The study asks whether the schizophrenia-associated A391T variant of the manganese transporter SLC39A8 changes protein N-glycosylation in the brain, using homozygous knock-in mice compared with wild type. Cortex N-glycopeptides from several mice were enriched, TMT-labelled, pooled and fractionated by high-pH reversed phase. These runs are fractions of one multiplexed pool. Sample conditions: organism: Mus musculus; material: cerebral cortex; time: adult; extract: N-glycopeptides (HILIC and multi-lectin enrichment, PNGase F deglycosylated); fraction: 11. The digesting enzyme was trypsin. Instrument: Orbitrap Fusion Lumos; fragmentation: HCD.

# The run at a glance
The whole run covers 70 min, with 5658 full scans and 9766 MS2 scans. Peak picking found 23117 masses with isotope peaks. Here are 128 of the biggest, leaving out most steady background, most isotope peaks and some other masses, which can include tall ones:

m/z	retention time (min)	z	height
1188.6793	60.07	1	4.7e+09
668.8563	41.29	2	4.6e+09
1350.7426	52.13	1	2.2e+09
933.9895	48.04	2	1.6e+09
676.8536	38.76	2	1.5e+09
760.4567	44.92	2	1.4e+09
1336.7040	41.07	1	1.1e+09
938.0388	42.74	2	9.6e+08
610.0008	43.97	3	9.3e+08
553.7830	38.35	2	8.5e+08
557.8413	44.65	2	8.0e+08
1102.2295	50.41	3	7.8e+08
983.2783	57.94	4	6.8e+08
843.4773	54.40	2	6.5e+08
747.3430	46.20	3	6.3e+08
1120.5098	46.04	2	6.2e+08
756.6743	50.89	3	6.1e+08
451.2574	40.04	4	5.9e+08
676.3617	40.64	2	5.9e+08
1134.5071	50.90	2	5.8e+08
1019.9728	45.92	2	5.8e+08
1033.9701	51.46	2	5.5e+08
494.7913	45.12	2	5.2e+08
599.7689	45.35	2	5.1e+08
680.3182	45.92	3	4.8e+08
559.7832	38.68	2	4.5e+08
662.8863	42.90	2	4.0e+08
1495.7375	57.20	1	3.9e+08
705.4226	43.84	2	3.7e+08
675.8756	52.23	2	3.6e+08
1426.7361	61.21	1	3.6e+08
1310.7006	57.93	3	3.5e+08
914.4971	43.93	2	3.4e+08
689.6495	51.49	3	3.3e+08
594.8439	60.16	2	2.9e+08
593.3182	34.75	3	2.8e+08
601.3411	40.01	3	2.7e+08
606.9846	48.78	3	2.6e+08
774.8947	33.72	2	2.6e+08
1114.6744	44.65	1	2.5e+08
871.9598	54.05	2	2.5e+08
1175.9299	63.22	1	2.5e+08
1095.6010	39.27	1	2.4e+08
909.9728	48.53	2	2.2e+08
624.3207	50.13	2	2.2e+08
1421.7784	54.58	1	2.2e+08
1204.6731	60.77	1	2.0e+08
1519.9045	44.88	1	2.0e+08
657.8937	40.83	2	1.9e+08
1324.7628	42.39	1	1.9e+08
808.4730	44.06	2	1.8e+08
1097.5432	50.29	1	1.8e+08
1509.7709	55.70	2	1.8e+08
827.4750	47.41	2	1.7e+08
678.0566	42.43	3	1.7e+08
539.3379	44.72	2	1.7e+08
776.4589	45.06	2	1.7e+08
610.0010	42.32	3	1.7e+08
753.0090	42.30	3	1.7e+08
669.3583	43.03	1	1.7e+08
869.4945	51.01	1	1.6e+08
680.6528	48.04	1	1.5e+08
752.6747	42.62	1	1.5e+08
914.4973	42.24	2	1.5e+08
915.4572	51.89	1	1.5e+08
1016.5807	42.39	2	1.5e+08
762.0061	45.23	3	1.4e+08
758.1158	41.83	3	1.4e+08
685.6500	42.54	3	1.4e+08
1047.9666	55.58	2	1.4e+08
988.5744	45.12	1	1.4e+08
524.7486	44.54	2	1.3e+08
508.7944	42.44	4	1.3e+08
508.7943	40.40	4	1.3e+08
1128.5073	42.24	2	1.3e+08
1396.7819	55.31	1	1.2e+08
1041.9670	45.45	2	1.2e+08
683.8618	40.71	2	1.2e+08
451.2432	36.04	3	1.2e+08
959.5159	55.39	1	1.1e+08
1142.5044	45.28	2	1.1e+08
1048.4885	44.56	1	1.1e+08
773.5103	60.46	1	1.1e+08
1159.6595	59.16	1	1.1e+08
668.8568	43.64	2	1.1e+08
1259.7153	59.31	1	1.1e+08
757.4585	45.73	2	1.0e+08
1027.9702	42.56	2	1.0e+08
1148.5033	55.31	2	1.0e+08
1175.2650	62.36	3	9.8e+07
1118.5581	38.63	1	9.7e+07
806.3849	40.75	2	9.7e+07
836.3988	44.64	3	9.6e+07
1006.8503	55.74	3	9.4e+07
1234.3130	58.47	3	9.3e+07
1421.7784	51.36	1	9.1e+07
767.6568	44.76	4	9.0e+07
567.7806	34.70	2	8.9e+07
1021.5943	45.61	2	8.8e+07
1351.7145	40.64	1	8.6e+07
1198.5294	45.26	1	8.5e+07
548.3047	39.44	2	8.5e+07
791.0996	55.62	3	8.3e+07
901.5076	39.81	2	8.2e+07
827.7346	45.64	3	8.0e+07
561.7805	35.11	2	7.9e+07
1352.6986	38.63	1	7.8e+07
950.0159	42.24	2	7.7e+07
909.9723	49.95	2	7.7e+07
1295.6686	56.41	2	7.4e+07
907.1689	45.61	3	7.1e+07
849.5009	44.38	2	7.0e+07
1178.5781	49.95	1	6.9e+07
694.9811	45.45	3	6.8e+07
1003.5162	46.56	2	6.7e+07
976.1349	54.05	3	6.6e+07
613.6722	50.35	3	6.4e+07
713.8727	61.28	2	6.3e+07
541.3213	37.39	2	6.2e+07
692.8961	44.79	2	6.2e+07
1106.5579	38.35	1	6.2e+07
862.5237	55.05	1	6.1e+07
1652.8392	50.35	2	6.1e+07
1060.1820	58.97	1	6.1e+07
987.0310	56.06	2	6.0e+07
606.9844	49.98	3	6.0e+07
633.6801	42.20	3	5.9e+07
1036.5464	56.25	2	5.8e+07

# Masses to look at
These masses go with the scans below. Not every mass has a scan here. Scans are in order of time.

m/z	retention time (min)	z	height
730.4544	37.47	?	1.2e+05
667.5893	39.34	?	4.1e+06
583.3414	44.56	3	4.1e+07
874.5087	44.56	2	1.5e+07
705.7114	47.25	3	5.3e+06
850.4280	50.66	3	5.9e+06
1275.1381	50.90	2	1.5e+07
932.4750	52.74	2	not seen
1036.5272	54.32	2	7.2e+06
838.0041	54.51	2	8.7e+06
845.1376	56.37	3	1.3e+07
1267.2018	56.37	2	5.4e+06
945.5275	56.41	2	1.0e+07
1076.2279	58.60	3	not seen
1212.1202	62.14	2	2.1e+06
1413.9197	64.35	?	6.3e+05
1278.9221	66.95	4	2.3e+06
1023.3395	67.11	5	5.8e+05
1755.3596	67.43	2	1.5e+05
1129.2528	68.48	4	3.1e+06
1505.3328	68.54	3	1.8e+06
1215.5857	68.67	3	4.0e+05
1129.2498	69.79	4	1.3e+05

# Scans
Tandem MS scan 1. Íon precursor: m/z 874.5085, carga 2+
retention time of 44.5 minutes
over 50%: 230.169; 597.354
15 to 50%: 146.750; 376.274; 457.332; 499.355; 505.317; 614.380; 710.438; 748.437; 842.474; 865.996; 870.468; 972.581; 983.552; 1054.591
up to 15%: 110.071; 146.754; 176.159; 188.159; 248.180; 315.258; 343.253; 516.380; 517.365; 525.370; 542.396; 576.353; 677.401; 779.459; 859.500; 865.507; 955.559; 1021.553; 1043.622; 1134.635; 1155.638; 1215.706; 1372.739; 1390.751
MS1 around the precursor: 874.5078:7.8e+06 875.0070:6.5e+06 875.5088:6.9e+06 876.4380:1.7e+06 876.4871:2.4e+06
Matched peaks: 230.17 is intact tag; 315.26 is a1; 343.25 is b1; 376.27 is y1; 499.36 is b2; 505.32 is y2; 576.35 is y3; 597.35 is b3-NH3; 614.38 is b3; 677.40 is y4; 710.44 is b4-NH3; 748.44 is y5; 865.51 is precursor-H2O++; 866.00 is precursor-NH3++; 870.47 is b5-NH3; 983.55 is b6-NH3; 1021.55 is y7; 1054.59 is b7-NH3; 1134.64 is y8; 1155.64 is b8-NH3; 1372.74 is b10
Candidates, best first:
* [+229.1629]-LRN[+0.9840]IC[+57.0215]IATAEK[+229.1629]: secure, 99%

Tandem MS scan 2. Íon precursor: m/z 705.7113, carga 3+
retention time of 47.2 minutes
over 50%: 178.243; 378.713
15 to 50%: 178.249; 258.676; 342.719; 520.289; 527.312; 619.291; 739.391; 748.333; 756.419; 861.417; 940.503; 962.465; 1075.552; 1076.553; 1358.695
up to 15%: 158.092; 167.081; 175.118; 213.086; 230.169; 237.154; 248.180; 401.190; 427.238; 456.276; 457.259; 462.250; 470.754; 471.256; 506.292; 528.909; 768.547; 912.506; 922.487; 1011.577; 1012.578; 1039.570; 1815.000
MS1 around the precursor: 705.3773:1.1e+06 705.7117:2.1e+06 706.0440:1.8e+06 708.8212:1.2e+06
Matched peaks: 158.09 is y1-NH3; 175.12 is y1; 213.09 is int(PD); 230.17 is intact tag; 237.15 is b2++; 378.71 is b5++; 401.19 is y3-NH3; 427.24 is b6++; 456.28 is b2-NH3; 457.26 is int(ITLE); 470.75 is b7++; 471.26 is b7++ isotope; 520.29 is b8++; 527.31 is b3-NH3; 619.29 is y5; 739.39 is b5-NH3; 748.33 is y6; 756.42 is b5; 861.42 is y7; 912.51 is a7; 922.49 is b7-H2O; 940.50 is b7; 962.47 is y8; 1011.58 is a8; 1012.58 is a8 isotope; 1039.57 is b8; 1075.55 is y9; 1076.55 is y9 isotope; 1358.70 is y12
Candidates, best first:
* [+229.1629]-RSAPDPSVITLENSWGR with an M+1 precursor: secure, 99%

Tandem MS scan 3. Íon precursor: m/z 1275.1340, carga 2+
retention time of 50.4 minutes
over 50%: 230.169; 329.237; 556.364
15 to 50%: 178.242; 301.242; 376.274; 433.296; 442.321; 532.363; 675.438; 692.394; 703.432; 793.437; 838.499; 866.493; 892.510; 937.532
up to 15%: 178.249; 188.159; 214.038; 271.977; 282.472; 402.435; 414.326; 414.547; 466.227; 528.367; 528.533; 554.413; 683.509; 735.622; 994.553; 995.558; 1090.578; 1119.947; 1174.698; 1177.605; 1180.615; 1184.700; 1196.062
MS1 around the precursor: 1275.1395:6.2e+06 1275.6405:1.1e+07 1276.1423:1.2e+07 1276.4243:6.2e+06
Matched peaks: 230.17 is intact tag; 301.24 is a1; 329.24 is b1; 376.27 is y1; 414.33 is a2; 433.30 is y2; 442.32 is b2; 528.37 is a3; 532.36 is y3; 556.36 is b3; 675.44 is a4; 692.39 is y4; 703.43 is b4; 793.44 is y5; 838.50 is a5; 866.49 is b5; 892.51 is y6; 937.53 is b6; 994.55 is b7; 995.56 is b7 isotope; 1090.58 is y8-CH4SO; 1177.61 is y9-CH4SO; 1180.62 is b9
Candidates, best first:
* [+229.1629]-VINFYAGAN[+0.9840]QSM[+15.9949]N[+0.9840]VTC[+57.0215]VGK[+229.1629]: favoured, 75%
* [+229.1629]-VINFYAGAN[+0.9840]Q[+0.9840]SM[+15.9949]NVTC[+57.0215]VGK[+229.1629]: outside chance, 15%

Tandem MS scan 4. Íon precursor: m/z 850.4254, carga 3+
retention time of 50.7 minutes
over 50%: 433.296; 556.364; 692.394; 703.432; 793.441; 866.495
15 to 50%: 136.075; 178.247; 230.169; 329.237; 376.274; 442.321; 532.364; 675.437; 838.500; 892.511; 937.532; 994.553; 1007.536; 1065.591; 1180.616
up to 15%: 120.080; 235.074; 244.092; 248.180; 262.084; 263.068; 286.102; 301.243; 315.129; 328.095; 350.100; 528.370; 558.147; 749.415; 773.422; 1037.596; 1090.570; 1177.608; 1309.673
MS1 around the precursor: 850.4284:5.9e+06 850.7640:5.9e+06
Matched peaks: 120.08 is immonium F; 136.08 is immonium Y; 230.17 is intact tag; 235.07 is int(SM[+15.9949]); 244.09 is int(N[+0.9840]Q); 262.08 is int(TC[+57.0215]); 263.07 is int(M[+15.9949]N[+0.9840]); 301.24 is a1; 315.13 is int(AN[+0.9840]Q); 329.24 is b1; 350.10 is int(SM[+15.9949]N[+0.9840]); 376.27 is y1; 433.30 is y2; 442.32 is b2; 528.37 is a3; 532.36 is y3; 556.36 is b3; 675.44 is a4; 692.39 is y4; 703.43 is b4; 793.44 is y5; 838.50 is a5; 866.50 is b5; 892.51 is y6; 937.53 is b6; 994.55 is b7; 1007.54 is y7; 1037.60 is a8; 1065.59 is b8; 1090.57 is y8-CH4SO; 1177.61 is y9-CH4SO; 1180.62 is b9
Candidates, best first:
* [+229.1629]-VINFYAGAN[+0.9840]QSM[+15.9949]N[+0.9840]VTC[+57.0215]VGK[+229.1629]: probable, 90%

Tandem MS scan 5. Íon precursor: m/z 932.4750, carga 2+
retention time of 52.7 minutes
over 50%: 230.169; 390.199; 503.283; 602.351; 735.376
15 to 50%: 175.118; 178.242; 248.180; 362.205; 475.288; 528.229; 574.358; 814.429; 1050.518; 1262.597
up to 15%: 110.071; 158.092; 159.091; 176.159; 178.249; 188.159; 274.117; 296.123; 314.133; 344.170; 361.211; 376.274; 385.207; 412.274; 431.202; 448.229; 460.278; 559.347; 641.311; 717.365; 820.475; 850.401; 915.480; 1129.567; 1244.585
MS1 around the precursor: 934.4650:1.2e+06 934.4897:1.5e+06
Matched peaks: 158.09 is y1-NH3; 159.09 is immonium W; 175.12 is y1; 230.17 is intact tag; 274.12 is int(SW); 296.12 is int(PDT-H2O); 314.13 is int(PDT); 344.17 is y2-NH3; 362.21 is a1; 390.20 is b1; 431.20 is y3-NH3; 448.23 is y3; 475.29 is a2; 503.28 is b2; 528.23 is int(PDTVN[+0.9840]); 574.36 is a3; 602.35 is b3; 641.31 is int(PDTVN[+0.9840]L); 717.37 is y6-H2O; 735.38 is y6; 814.43 is b5; 850.40 is y7; 915.48 is b6; 1050.52 is y9; 1129.57 is b8; 1244.59 is y11-H2O; 1262.60 is y11
Candidates, best first:
* [+229.1629]-C[+57.0215]LVPDTVN[+0.9840]LSSSWR: secure, 99%

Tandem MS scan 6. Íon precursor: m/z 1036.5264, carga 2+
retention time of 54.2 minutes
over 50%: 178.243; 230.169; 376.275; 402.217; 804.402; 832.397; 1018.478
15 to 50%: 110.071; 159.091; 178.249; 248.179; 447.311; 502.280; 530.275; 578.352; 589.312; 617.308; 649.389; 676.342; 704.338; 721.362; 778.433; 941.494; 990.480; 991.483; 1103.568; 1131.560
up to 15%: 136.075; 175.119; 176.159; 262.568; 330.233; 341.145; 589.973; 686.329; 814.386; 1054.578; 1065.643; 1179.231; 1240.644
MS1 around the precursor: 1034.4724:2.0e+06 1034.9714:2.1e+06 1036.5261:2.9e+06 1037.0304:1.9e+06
Matched peaks: 136.08 is immonium Y; 159.09 is immonium W; 230.17 is intact tag; 376.28 is y1; 402.22 is b2; 447.31 is y2; 502.28 is a3; 530.28 is b3; 578.35 is y3; 589.31 is a4; 617.31 is b4; 649.39 is y4; 676.34 is y9-NH3++; 686.33 is b5-H2O; 704.34 is b5; 778.43 is y5; 804.40 is a6; 814.39 is b6-H2O; 832.40 is b6; 941.49 is y6; 990.48 is a7; 1018.48 is b7; 1054.58 is y7; 1103.57 is a8; 1131.56 is b8
Candidates, best first:
* [+229.1629]-GN[+0.9840]QSSQWLYEAMAK[+229.1629]: secure, 98%

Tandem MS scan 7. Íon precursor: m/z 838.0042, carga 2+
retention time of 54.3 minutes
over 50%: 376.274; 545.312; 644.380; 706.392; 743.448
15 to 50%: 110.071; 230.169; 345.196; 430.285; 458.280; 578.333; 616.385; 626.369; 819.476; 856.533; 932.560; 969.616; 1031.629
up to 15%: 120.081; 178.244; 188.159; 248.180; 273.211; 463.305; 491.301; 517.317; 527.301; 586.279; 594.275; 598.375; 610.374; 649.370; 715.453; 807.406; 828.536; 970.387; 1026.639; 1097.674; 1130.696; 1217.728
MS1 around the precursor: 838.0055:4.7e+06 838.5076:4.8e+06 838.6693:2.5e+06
Matched peaks: 230.17 is intact tag; 345.20 is b1; 376.27 is y1; 430.29 is a2; 458.28 is b2; 491.30 is y2; 517.32 is a3; 527.30 is b3-H2O; 545.31 is b3; 578.33 is y3; 616.39 is a4; 626.37 is b4-H2O; 644.38 is b4; 649.37 is y4; 706.39 is y5; 715.45 is a5; 743.45 is b5; 819.48 is y6; 828.54 is a6; 856.53 is b6; 932.56 is y7; 969.62 is b7; 1026.64 is b8; 1031.63 is y8; 1097.67 is b9; 1130.70 is y9; 1217.73 is y10
Candidates, best first:
* [+229.1629]-N[+0.9840]LSVVILGASDK[+229.1629]: secure, 99%

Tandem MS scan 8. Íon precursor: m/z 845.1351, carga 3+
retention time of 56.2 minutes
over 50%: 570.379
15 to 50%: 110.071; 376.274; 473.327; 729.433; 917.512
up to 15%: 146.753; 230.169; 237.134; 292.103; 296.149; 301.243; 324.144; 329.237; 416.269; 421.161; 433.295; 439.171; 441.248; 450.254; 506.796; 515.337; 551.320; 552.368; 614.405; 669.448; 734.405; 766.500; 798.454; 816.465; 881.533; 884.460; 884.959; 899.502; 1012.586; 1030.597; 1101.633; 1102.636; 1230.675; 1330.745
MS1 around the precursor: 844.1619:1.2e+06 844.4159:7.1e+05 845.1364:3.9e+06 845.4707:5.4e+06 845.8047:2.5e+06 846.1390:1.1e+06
Matched peaks: 110.07 is immonium H; 230.17 is intact tag; 237.13 is int(VH); 296.15 is int(HW-CO); 301.24 is a1; 324.14 is int(HW); 329.24 is b1; 376.27 is y1; 416.27 is b2; 439.17 is int(HWD); 473.33 is y2; 515.34 is b3; 552.37 is y3-H2O; 570.38 is y3; 614.41 is b4; 669.45 is y4; 729.43 is b5; 766.50 is y5; 798.45 is b6-H2O; 816.47 is b6; 881.53 is y6; 884.46 is b14++; 899.50 is b7-H2O; 917.51 is b7; 1012.59 is b8-H2O; 1030.60 is b8; 1101.63 is b9; 1102.64 is b9 isotope; 1230.68 is b10
Candidates, best first:
* [+229.1629]-VSVVN[+0.9840]STLAEVHWDPVPPK[+229.1629]: secure, 99%

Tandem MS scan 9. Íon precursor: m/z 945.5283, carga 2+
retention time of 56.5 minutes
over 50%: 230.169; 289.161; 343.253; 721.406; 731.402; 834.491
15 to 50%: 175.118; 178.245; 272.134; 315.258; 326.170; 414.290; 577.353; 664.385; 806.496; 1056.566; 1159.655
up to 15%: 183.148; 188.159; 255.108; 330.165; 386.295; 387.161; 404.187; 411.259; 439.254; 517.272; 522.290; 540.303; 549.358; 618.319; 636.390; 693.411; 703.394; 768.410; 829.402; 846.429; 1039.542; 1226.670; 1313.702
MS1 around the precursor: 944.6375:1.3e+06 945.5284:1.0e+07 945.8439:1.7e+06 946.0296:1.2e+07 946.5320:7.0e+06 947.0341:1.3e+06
Matched peaks: 175.12 is y1; 230.17 is intact tag; 272.13 is y2-NH3; 289.16 is y2; 315.26 is a1; 326.17 is int(PLN[+0.9840]); 330.17 is int(N[+0.9840]LT); 343.25 is b1; 386.30 is a2; 387.16 is y3-NH3; 404.19 is y3; 414.29 is b2; 439.25 is int(IPLN[+0.9840]); 517.27 is y4; 540.30 is int(PLN[+0.9840]LT); 549.36 is a3; 577.35 is b3; 618.32 is y5; 636.39 is a4; 664.39 is b4; 693.41 is a5; 703.39 is b5-H2O; 721.41 is b5; 731.40 is y6; 806.50 is a6; 829.40 is y7-NH3; 834.49 is b6; 846.43 is y7; 1039.54 is y9-NH3; 1056.57 is y9; 1159.66 is b9; 1226.67 is y11; 1313.70 is y12
Candidates, best first:
* [+229.1629]-LAYSGIPLN[+0.9840]LTLDNR: secure, 99%

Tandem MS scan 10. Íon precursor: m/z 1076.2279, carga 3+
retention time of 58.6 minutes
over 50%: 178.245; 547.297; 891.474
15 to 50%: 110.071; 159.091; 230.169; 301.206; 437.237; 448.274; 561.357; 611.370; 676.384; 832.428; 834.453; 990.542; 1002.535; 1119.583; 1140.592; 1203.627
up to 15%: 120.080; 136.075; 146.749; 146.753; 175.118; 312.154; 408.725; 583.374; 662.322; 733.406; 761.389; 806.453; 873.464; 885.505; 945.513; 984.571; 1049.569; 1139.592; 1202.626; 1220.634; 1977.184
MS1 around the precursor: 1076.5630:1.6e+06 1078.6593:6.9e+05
Matched peaks: 110.07 is immonium H; 120.08 is immonium F; 159.09 is immonium W; 175.12 is y1; 230.17 is intact tag; 301.21 is b1; 448.27 is b2; 547.30 is y4; 561.36 is b3; 662.32 is y5; 676.38 is b4; 733.41 is b5; 761.39 is y6; 806.45 is a6; 832.43 is y7; 834.45 is b6; 873.46 is b7-H2O; 891.47 is b7; 945.51 is y8; 990.54 is b8; 1002.54 is y9; 1119.58 is b9; 1139.59 is y10; 1140.59 is y10 isotope; 1202.63 is b10-H2O; 1203.63 is b10-H2O isotope; 1220.63 is b10
Candidates, best first:
* [+229.1629]-AFIN[+0.9840]GTGVETVVSADLPNAHGLAVDWVSR with an M+1 precursor: probable, 90%

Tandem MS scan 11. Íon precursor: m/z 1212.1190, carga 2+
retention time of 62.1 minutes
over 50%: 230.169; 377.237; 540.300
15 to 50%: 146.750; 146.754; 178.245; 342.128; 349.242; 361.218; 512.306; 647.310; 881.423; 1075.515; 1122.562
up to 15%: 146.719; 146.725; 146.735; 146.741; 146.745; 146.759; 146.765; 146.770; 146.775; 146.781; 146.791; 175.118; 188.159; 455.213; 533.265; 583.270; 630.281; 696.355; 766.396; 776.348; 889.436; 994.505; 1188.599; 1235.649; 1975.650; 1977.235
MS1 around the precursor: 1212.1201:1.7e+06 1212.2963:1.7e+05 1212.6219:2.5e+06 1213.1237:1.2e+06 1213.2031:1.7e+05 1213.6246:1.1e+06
Matched peaks: 175.12 is y1; 230.17 is intact tag; 342.13 is int(PED); 349.24 is a1; 361.22 is y3; 377.24 is b1; 455.21 is int(PEDL); 512.31 is a2; 533.27 is y5; 540.30 is b2; 583.27 is int(PEDLQ); 630.28 is y6-NH3; 647.31 is y6; 696.36 is int(PEDLQL); 766.40 is b4; 776.35 is y7; 881.42 is b5; 889.44 is y8; 994.51 is b6; 1075.52 is y9; 1122.56 is b7; 1188.60 is y10; 1235.65 is b8
Candidates, best first:
* [+229.1629]-FYPEDLQLIWLENGN[+0.9840]VSR: secure, 98%

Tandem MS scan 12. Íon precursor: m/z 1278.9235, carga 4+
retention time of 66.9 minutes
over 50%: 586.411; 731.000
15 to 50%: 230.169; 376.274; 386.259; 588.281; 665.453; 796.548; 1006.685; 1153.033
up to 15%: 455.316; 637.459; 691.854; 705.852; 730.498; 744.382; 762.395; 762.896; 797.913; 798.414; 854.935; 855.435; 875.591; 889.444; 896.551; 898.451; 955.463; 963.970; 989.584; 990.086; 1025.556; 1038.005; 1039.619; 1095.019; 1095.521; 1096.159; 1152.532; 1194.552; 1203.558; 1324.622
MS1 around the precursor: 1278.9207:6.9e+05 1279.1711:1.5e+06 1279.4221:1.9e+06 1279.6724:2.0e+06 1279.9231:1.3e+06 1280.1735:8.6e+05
Matched peaks: 230.17 is intact tag; 376.27 is y1; 455.32 is y6++; 586.41 is y3; 588.28 is b3; 665.45 is int(PK[+229.1629]PI); 705.85 is b11++; 731.00 is y9++; 744.38 is b4; 762.40 is b12++; 762.90 is b12++ isotope; 796.55 is y5; 797.91 is b13++; 798.41 is b13++ isotope; 854.94 is b14++; 855.44 is b14++ isotope; 875.59 is int(PK[+229.1629]PIPI); 889.44 is b15-H2O++; 896.55 is y12++; 898.45 is b15++; 955.46 is b16-NH3++; 963.97 is b16++; 989.58 is y14++; 990.09 is y14++ isotope; 1006.69 is y7; 1025.56 is b7; 1095.02 is b18++; 1095.52 is b18++ isotope; 1152.53 is b19++; 1153.03 is b19++ isotope; 1194.55 is b20-NH3++
Candidates, best first:
* [+229.1629]-NEDRPIAPC[+57.0215]GAIANSMFN[+0.9840]DTLELYLVAN[+0.9840]ESDPK[+229.1629]PIPIPLK[+229.1629]: uncertain, 50%
* [+229.1629]-NEDRPIAPC[+57.0215]GAIAN[+0.9840]SMFN[+0.9840]DTLELYLVANESDPK[+229.1629]PIPIPLK[+229.1629]: outside chance, 15%
* [+229.1629]-NEDRPIAPC[+57.0215]GAIAN[+0.9840]SMFNDTLELYLVAN[+0.9840]ESDPK[+229.1629]PIPIPLK[+229.1629]: outside chance, 10%

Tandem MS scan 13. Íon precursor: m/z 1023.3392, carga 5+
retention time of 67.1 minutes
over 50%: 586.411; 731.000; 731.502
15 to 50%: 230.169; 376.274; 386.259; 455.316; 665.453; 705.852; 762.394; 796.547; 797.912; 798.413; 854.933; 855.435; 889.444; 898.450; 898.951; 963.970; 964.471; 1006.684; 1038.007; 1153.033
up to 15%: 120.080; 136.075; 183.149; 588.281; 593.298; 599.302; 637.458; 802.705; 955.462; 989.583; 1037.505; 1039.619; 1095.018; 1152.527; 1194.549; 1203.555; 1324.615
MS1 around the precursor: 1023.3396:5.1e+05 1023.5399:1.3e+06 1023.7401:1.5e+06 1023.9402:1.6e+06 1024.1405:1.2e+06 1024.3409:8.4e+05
Matched peaks: 120.08 is immonium F; 136.08 is immonium Y; 230.17 is intact tag; 376.27 is y1; 455.32 is y6++; 586.41 is y3; 588.28 is b3; 665.45 is int(PK[+229.1629]PI); 705.85 is b11++; 731.00 is y9++; 731.50 is y9++ isotope; 762.39 is b12++; 796.55 is y5; 797.91 is b13++; 798.41 is b13++ isotope; 854.93 is b14++; 855.44 is b14++ isotope; 889.44 is b15-H2O++; 898.45 is b15++; 898.95 is b15++ isotope; 955.46 is b16-NH3++; 963.97 is b16++; 964.47 is b16++ isotope; 989.58 is y14++; 1006.68 is y7; 1037.51 is b17++; 1038.01 is b17++ isotope; 1095.02 is b18++; 1152.53 is b19++; 1153.03 is b19++ isotope; 1194.55 is b20-NH3++
Candidates, best first:
* [+229.1629]-NEDRPIAPC[+57.0215]GAIANSMFN[+0.9840]DTLELYLVAN[+0.9840]ESDPK[+229.1629]PIPIPLK[+229.1629]: uncertain, 60%
* [+229.1629]-NEDRPIAPC[+57.0215]GAIAN[+0.9840]SMFNDTLELYLVAN[+0.9840]ESDPK[+229.1629]PIPIPLK[+229.1629]: outside chance, 15%
* [+229.1629]-NEDRPIAPC[+57.0215]GAIAN[+0.9840]SMFN[+0.9840]DTLELYLVANESDPK[+229.1629]PIPIPLK[+229.1629]: outside chance, 10%

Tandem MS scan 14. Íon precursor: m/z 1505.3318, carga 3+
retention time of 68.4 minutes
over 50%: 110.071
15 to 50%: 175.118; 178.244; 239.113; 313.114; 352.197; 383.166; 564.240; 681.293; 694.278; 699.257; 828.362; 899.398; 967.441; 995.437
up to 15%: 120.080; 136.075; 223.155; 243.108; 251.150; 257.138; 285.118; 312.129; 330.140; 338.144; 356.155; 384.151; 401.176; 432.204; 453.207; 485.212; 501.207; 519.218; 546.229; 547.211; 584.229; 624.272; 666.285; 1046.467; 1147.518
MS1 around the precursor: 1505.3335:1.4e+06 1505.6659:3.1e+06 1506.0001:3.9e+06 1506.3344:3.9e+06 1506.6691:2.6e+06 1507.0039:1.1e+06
Matched peaks: 110.07 is immonium H; 120.08 is immonium F; 136.08 is immonium Y; 175.12 is y1; 223.16 is int(HL-CO); 239.11 is int(TH); 243.11 is b3; 251.15 is int(HL); 312.13 is b4-H2O; 313.11 is b4-NH3; 330.14 is b4; 352.20 is int(ITH); 383.17 is b5-H2O; 384.15 is b5-NH3; 401.18 is b5; 432.20 is int(FFH); 453.21 is y3; 546.23 is b6-H2O; 547.21 is b6-NH3; 564.24 is b6; 584.23 is int(PDNQE); 624.27 is y5; 681.29 is y6; 694.28 is b7-NH3; 699.26 is int(PDNQED); 828.36 is y7; 899.40 is y8; 967.44 is a9; 995.44 is b9; 1046.47 is y9; 1147.52 is y10
Candidates, best first:
* AGNSAYFFHPDNQEDAEAITHLFTDVQNSFTFAFGGNYDR: probable, 90%

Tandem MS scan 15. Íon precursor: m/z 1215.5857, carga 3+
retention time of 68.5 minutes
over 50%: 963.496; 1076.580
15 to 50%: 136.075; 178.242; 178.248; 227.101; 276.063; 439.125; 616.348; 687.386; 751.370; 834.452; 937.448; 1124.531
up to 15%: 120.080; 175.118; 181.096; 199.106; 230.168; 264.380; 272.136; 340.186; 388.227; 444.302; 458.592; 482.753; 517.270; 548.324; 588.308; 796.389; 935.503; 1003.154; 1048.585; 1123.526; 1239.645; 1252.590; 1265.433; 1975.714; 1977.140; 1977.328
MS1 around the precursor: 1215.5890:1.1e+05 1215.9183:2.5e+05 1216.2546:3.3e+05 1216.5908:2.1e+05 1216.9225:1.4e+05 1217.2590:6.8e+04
Matched peaks: 120.08 is immonium F; 136.08 is immonium Y; 175.12 is y1; 181.10 is int(PT-H2O); 199.11 is int(PT); 227.10 is int(PE); 230.17 is intact tag; 272.14 is y2-NH3; 276.06 is int(C[+57.0215]D); 340.19 is int(PEI); 388.23 is y3; 439.13 is int(YC[+57.0215]D); 444.30 is b2; 517.27 is y4; 588.31 is y5; 616.35 is b4; 687.39 is b5; 751.37 is y6; 834.45 is b6; 935.50 is a7; 937.45 is y7; 963.50 is b7; 1048.59 is a8; 1076.58 is b8; 1123.53 is y8; 1239.65 is b9
Candidates, best first:
* [+229.1629]-LTGDAFELYC[+57.0215]DVVGSPTPEIQWWYAEVNR: secure, 99%

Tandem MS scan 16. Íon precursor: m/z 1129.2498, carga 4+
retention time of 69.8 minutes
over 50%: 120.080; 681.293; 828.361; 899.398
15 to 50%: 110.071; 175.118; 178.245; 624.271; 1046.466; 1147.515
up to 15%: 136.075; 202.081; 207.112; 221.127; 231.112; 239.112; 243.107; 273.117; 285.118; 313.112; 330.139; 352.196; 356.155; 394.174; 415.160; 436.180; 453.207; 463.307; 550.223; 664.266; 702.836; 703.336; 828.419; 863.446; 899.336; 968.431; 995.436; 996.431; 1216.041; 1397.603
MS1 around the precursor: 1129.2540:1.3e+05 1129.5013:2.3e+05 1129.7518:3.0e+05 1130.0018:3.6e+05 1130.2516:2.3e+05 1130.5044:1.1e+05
Same neutral mass as scan 14, in a different charge state. Recurring here: that scan's y1, y3, y5, y6, y7, y8, y9 and y10.
Matched peaks: 110.07 is immonium H; 120.08 is immonium F; 136.08 is immonium Y; 175.12 is y1; 202.08 is int(NS); 239.11 is int(TH); 243.11 is b3; 273.12 is y2-NH3; 313.11 is b4-NH3; 330.14 is b4; 352.20 is int(ITH); 436.18 is y3-NH3; 453.21 is y3; 550.22 is y4-NH3; 624.27 is y5; 664.27 is y6-NH3; 681.29 is y6; 828.36 is y7; 899.40 is y8; 995.44 is b9; 1046.47 is y9; 1147.52 is y10
Candidates, best first:
* AGNSAYFFHPDNQEDAEAITHLFTDVQNSFTFAFGGNYDR: probable, 90%

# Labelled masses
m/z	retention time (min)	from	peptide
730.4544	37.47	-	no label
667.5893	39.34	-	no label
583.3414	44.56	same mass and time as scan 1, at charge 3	[+229.1629]-LRN[+0.9840]IC[+57.0215]IATAEK[+229.1629]
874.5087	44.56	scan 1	[+229.1629]-LRN[+0.9840]IC[+57.0215]IATAEK[+229.1629]
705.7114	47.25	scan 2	[+229.1629]-RSAPDPSVITLENSWGR with an M+1 precursor
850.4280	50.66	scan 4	[+229.1629]-VINFYAGAN[+0.9840]QSM[+15.9949]N[+0.9840]VTC[+57.0215]VGK[+229.1629]
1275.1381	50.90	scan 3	[+229.1629]-VINFYAGAN[+0.9840]QSM[+15.9949]N[+0.9840]VTC[+57.0215]VGK[+229.1629] (site uncertain)
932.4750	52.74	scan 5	[+229.1629]-C[+57.0215]LVPDTVN[+0.9840]LSSSWR
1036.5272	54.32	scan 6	[+229.1629]-GN[+0.9840]QSSQWLYEAMAK[+229.1629]
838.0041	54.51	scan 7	[+229.1629]-N[+0.9840]LSVVILGASDK[+229.1629]
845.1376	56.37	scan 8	[+229.1629]-VSVVN[+0.9840]STLAEVHWDPVPPK[+229.1629]
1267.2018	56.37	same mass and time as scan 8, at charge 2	[+229.1629]-VSVVN[+0.9840]STLAEVHWDPVPPK[+229.1629]
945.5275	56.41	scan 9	[+229.1629]-LAYSGIPLN[+0.9840]LTLDNR
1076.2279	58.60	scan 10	[+229.1629]-AFIN[+0.9840]GTGVETVVSADLPNAHGLAVDWVSR with an M+1 precursor
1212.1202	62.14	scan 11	[+229.1629]-FYPEDLQLIWLENGN[+0.9840]VSR
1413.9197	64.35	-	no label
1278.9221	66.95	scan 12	[+229.1629]-NEDRPIAPC[+57.0215]GAIANSMFN[+0.9840]DTLELYLVAN[+0.9840]ESDPK[+229.1629]PIPIPLK[+229.1629] (only a guess)
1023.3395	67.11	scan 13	[+229.1629]-NEDRPIAPC[+57.0215]GAIANSMFN[+0.9840]DTLELYLVAN[+0.9840]ESDPK[+229.1629]PIPIPLK[+229.1629] (site uncertain)
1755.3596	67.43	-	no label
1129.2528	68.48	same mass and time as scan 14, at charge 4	AGNSAYFFHPDNQEDAEAITHLFTDVQNSFTFAFGGNYDR
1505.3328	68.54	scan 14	AGNSAYFFHPDNQEDAEAITHLFTDVQNSFTFAFGGNYDR
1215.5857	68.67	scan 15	[+229.1629]-LTGDAFELYC[+57.0215]DVVGSPTPEIQWWYAEVNR
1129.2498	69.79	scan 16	AGNSAYFFHPDNQEDAEAITHLFTDVQNSFTFAFGGNYDR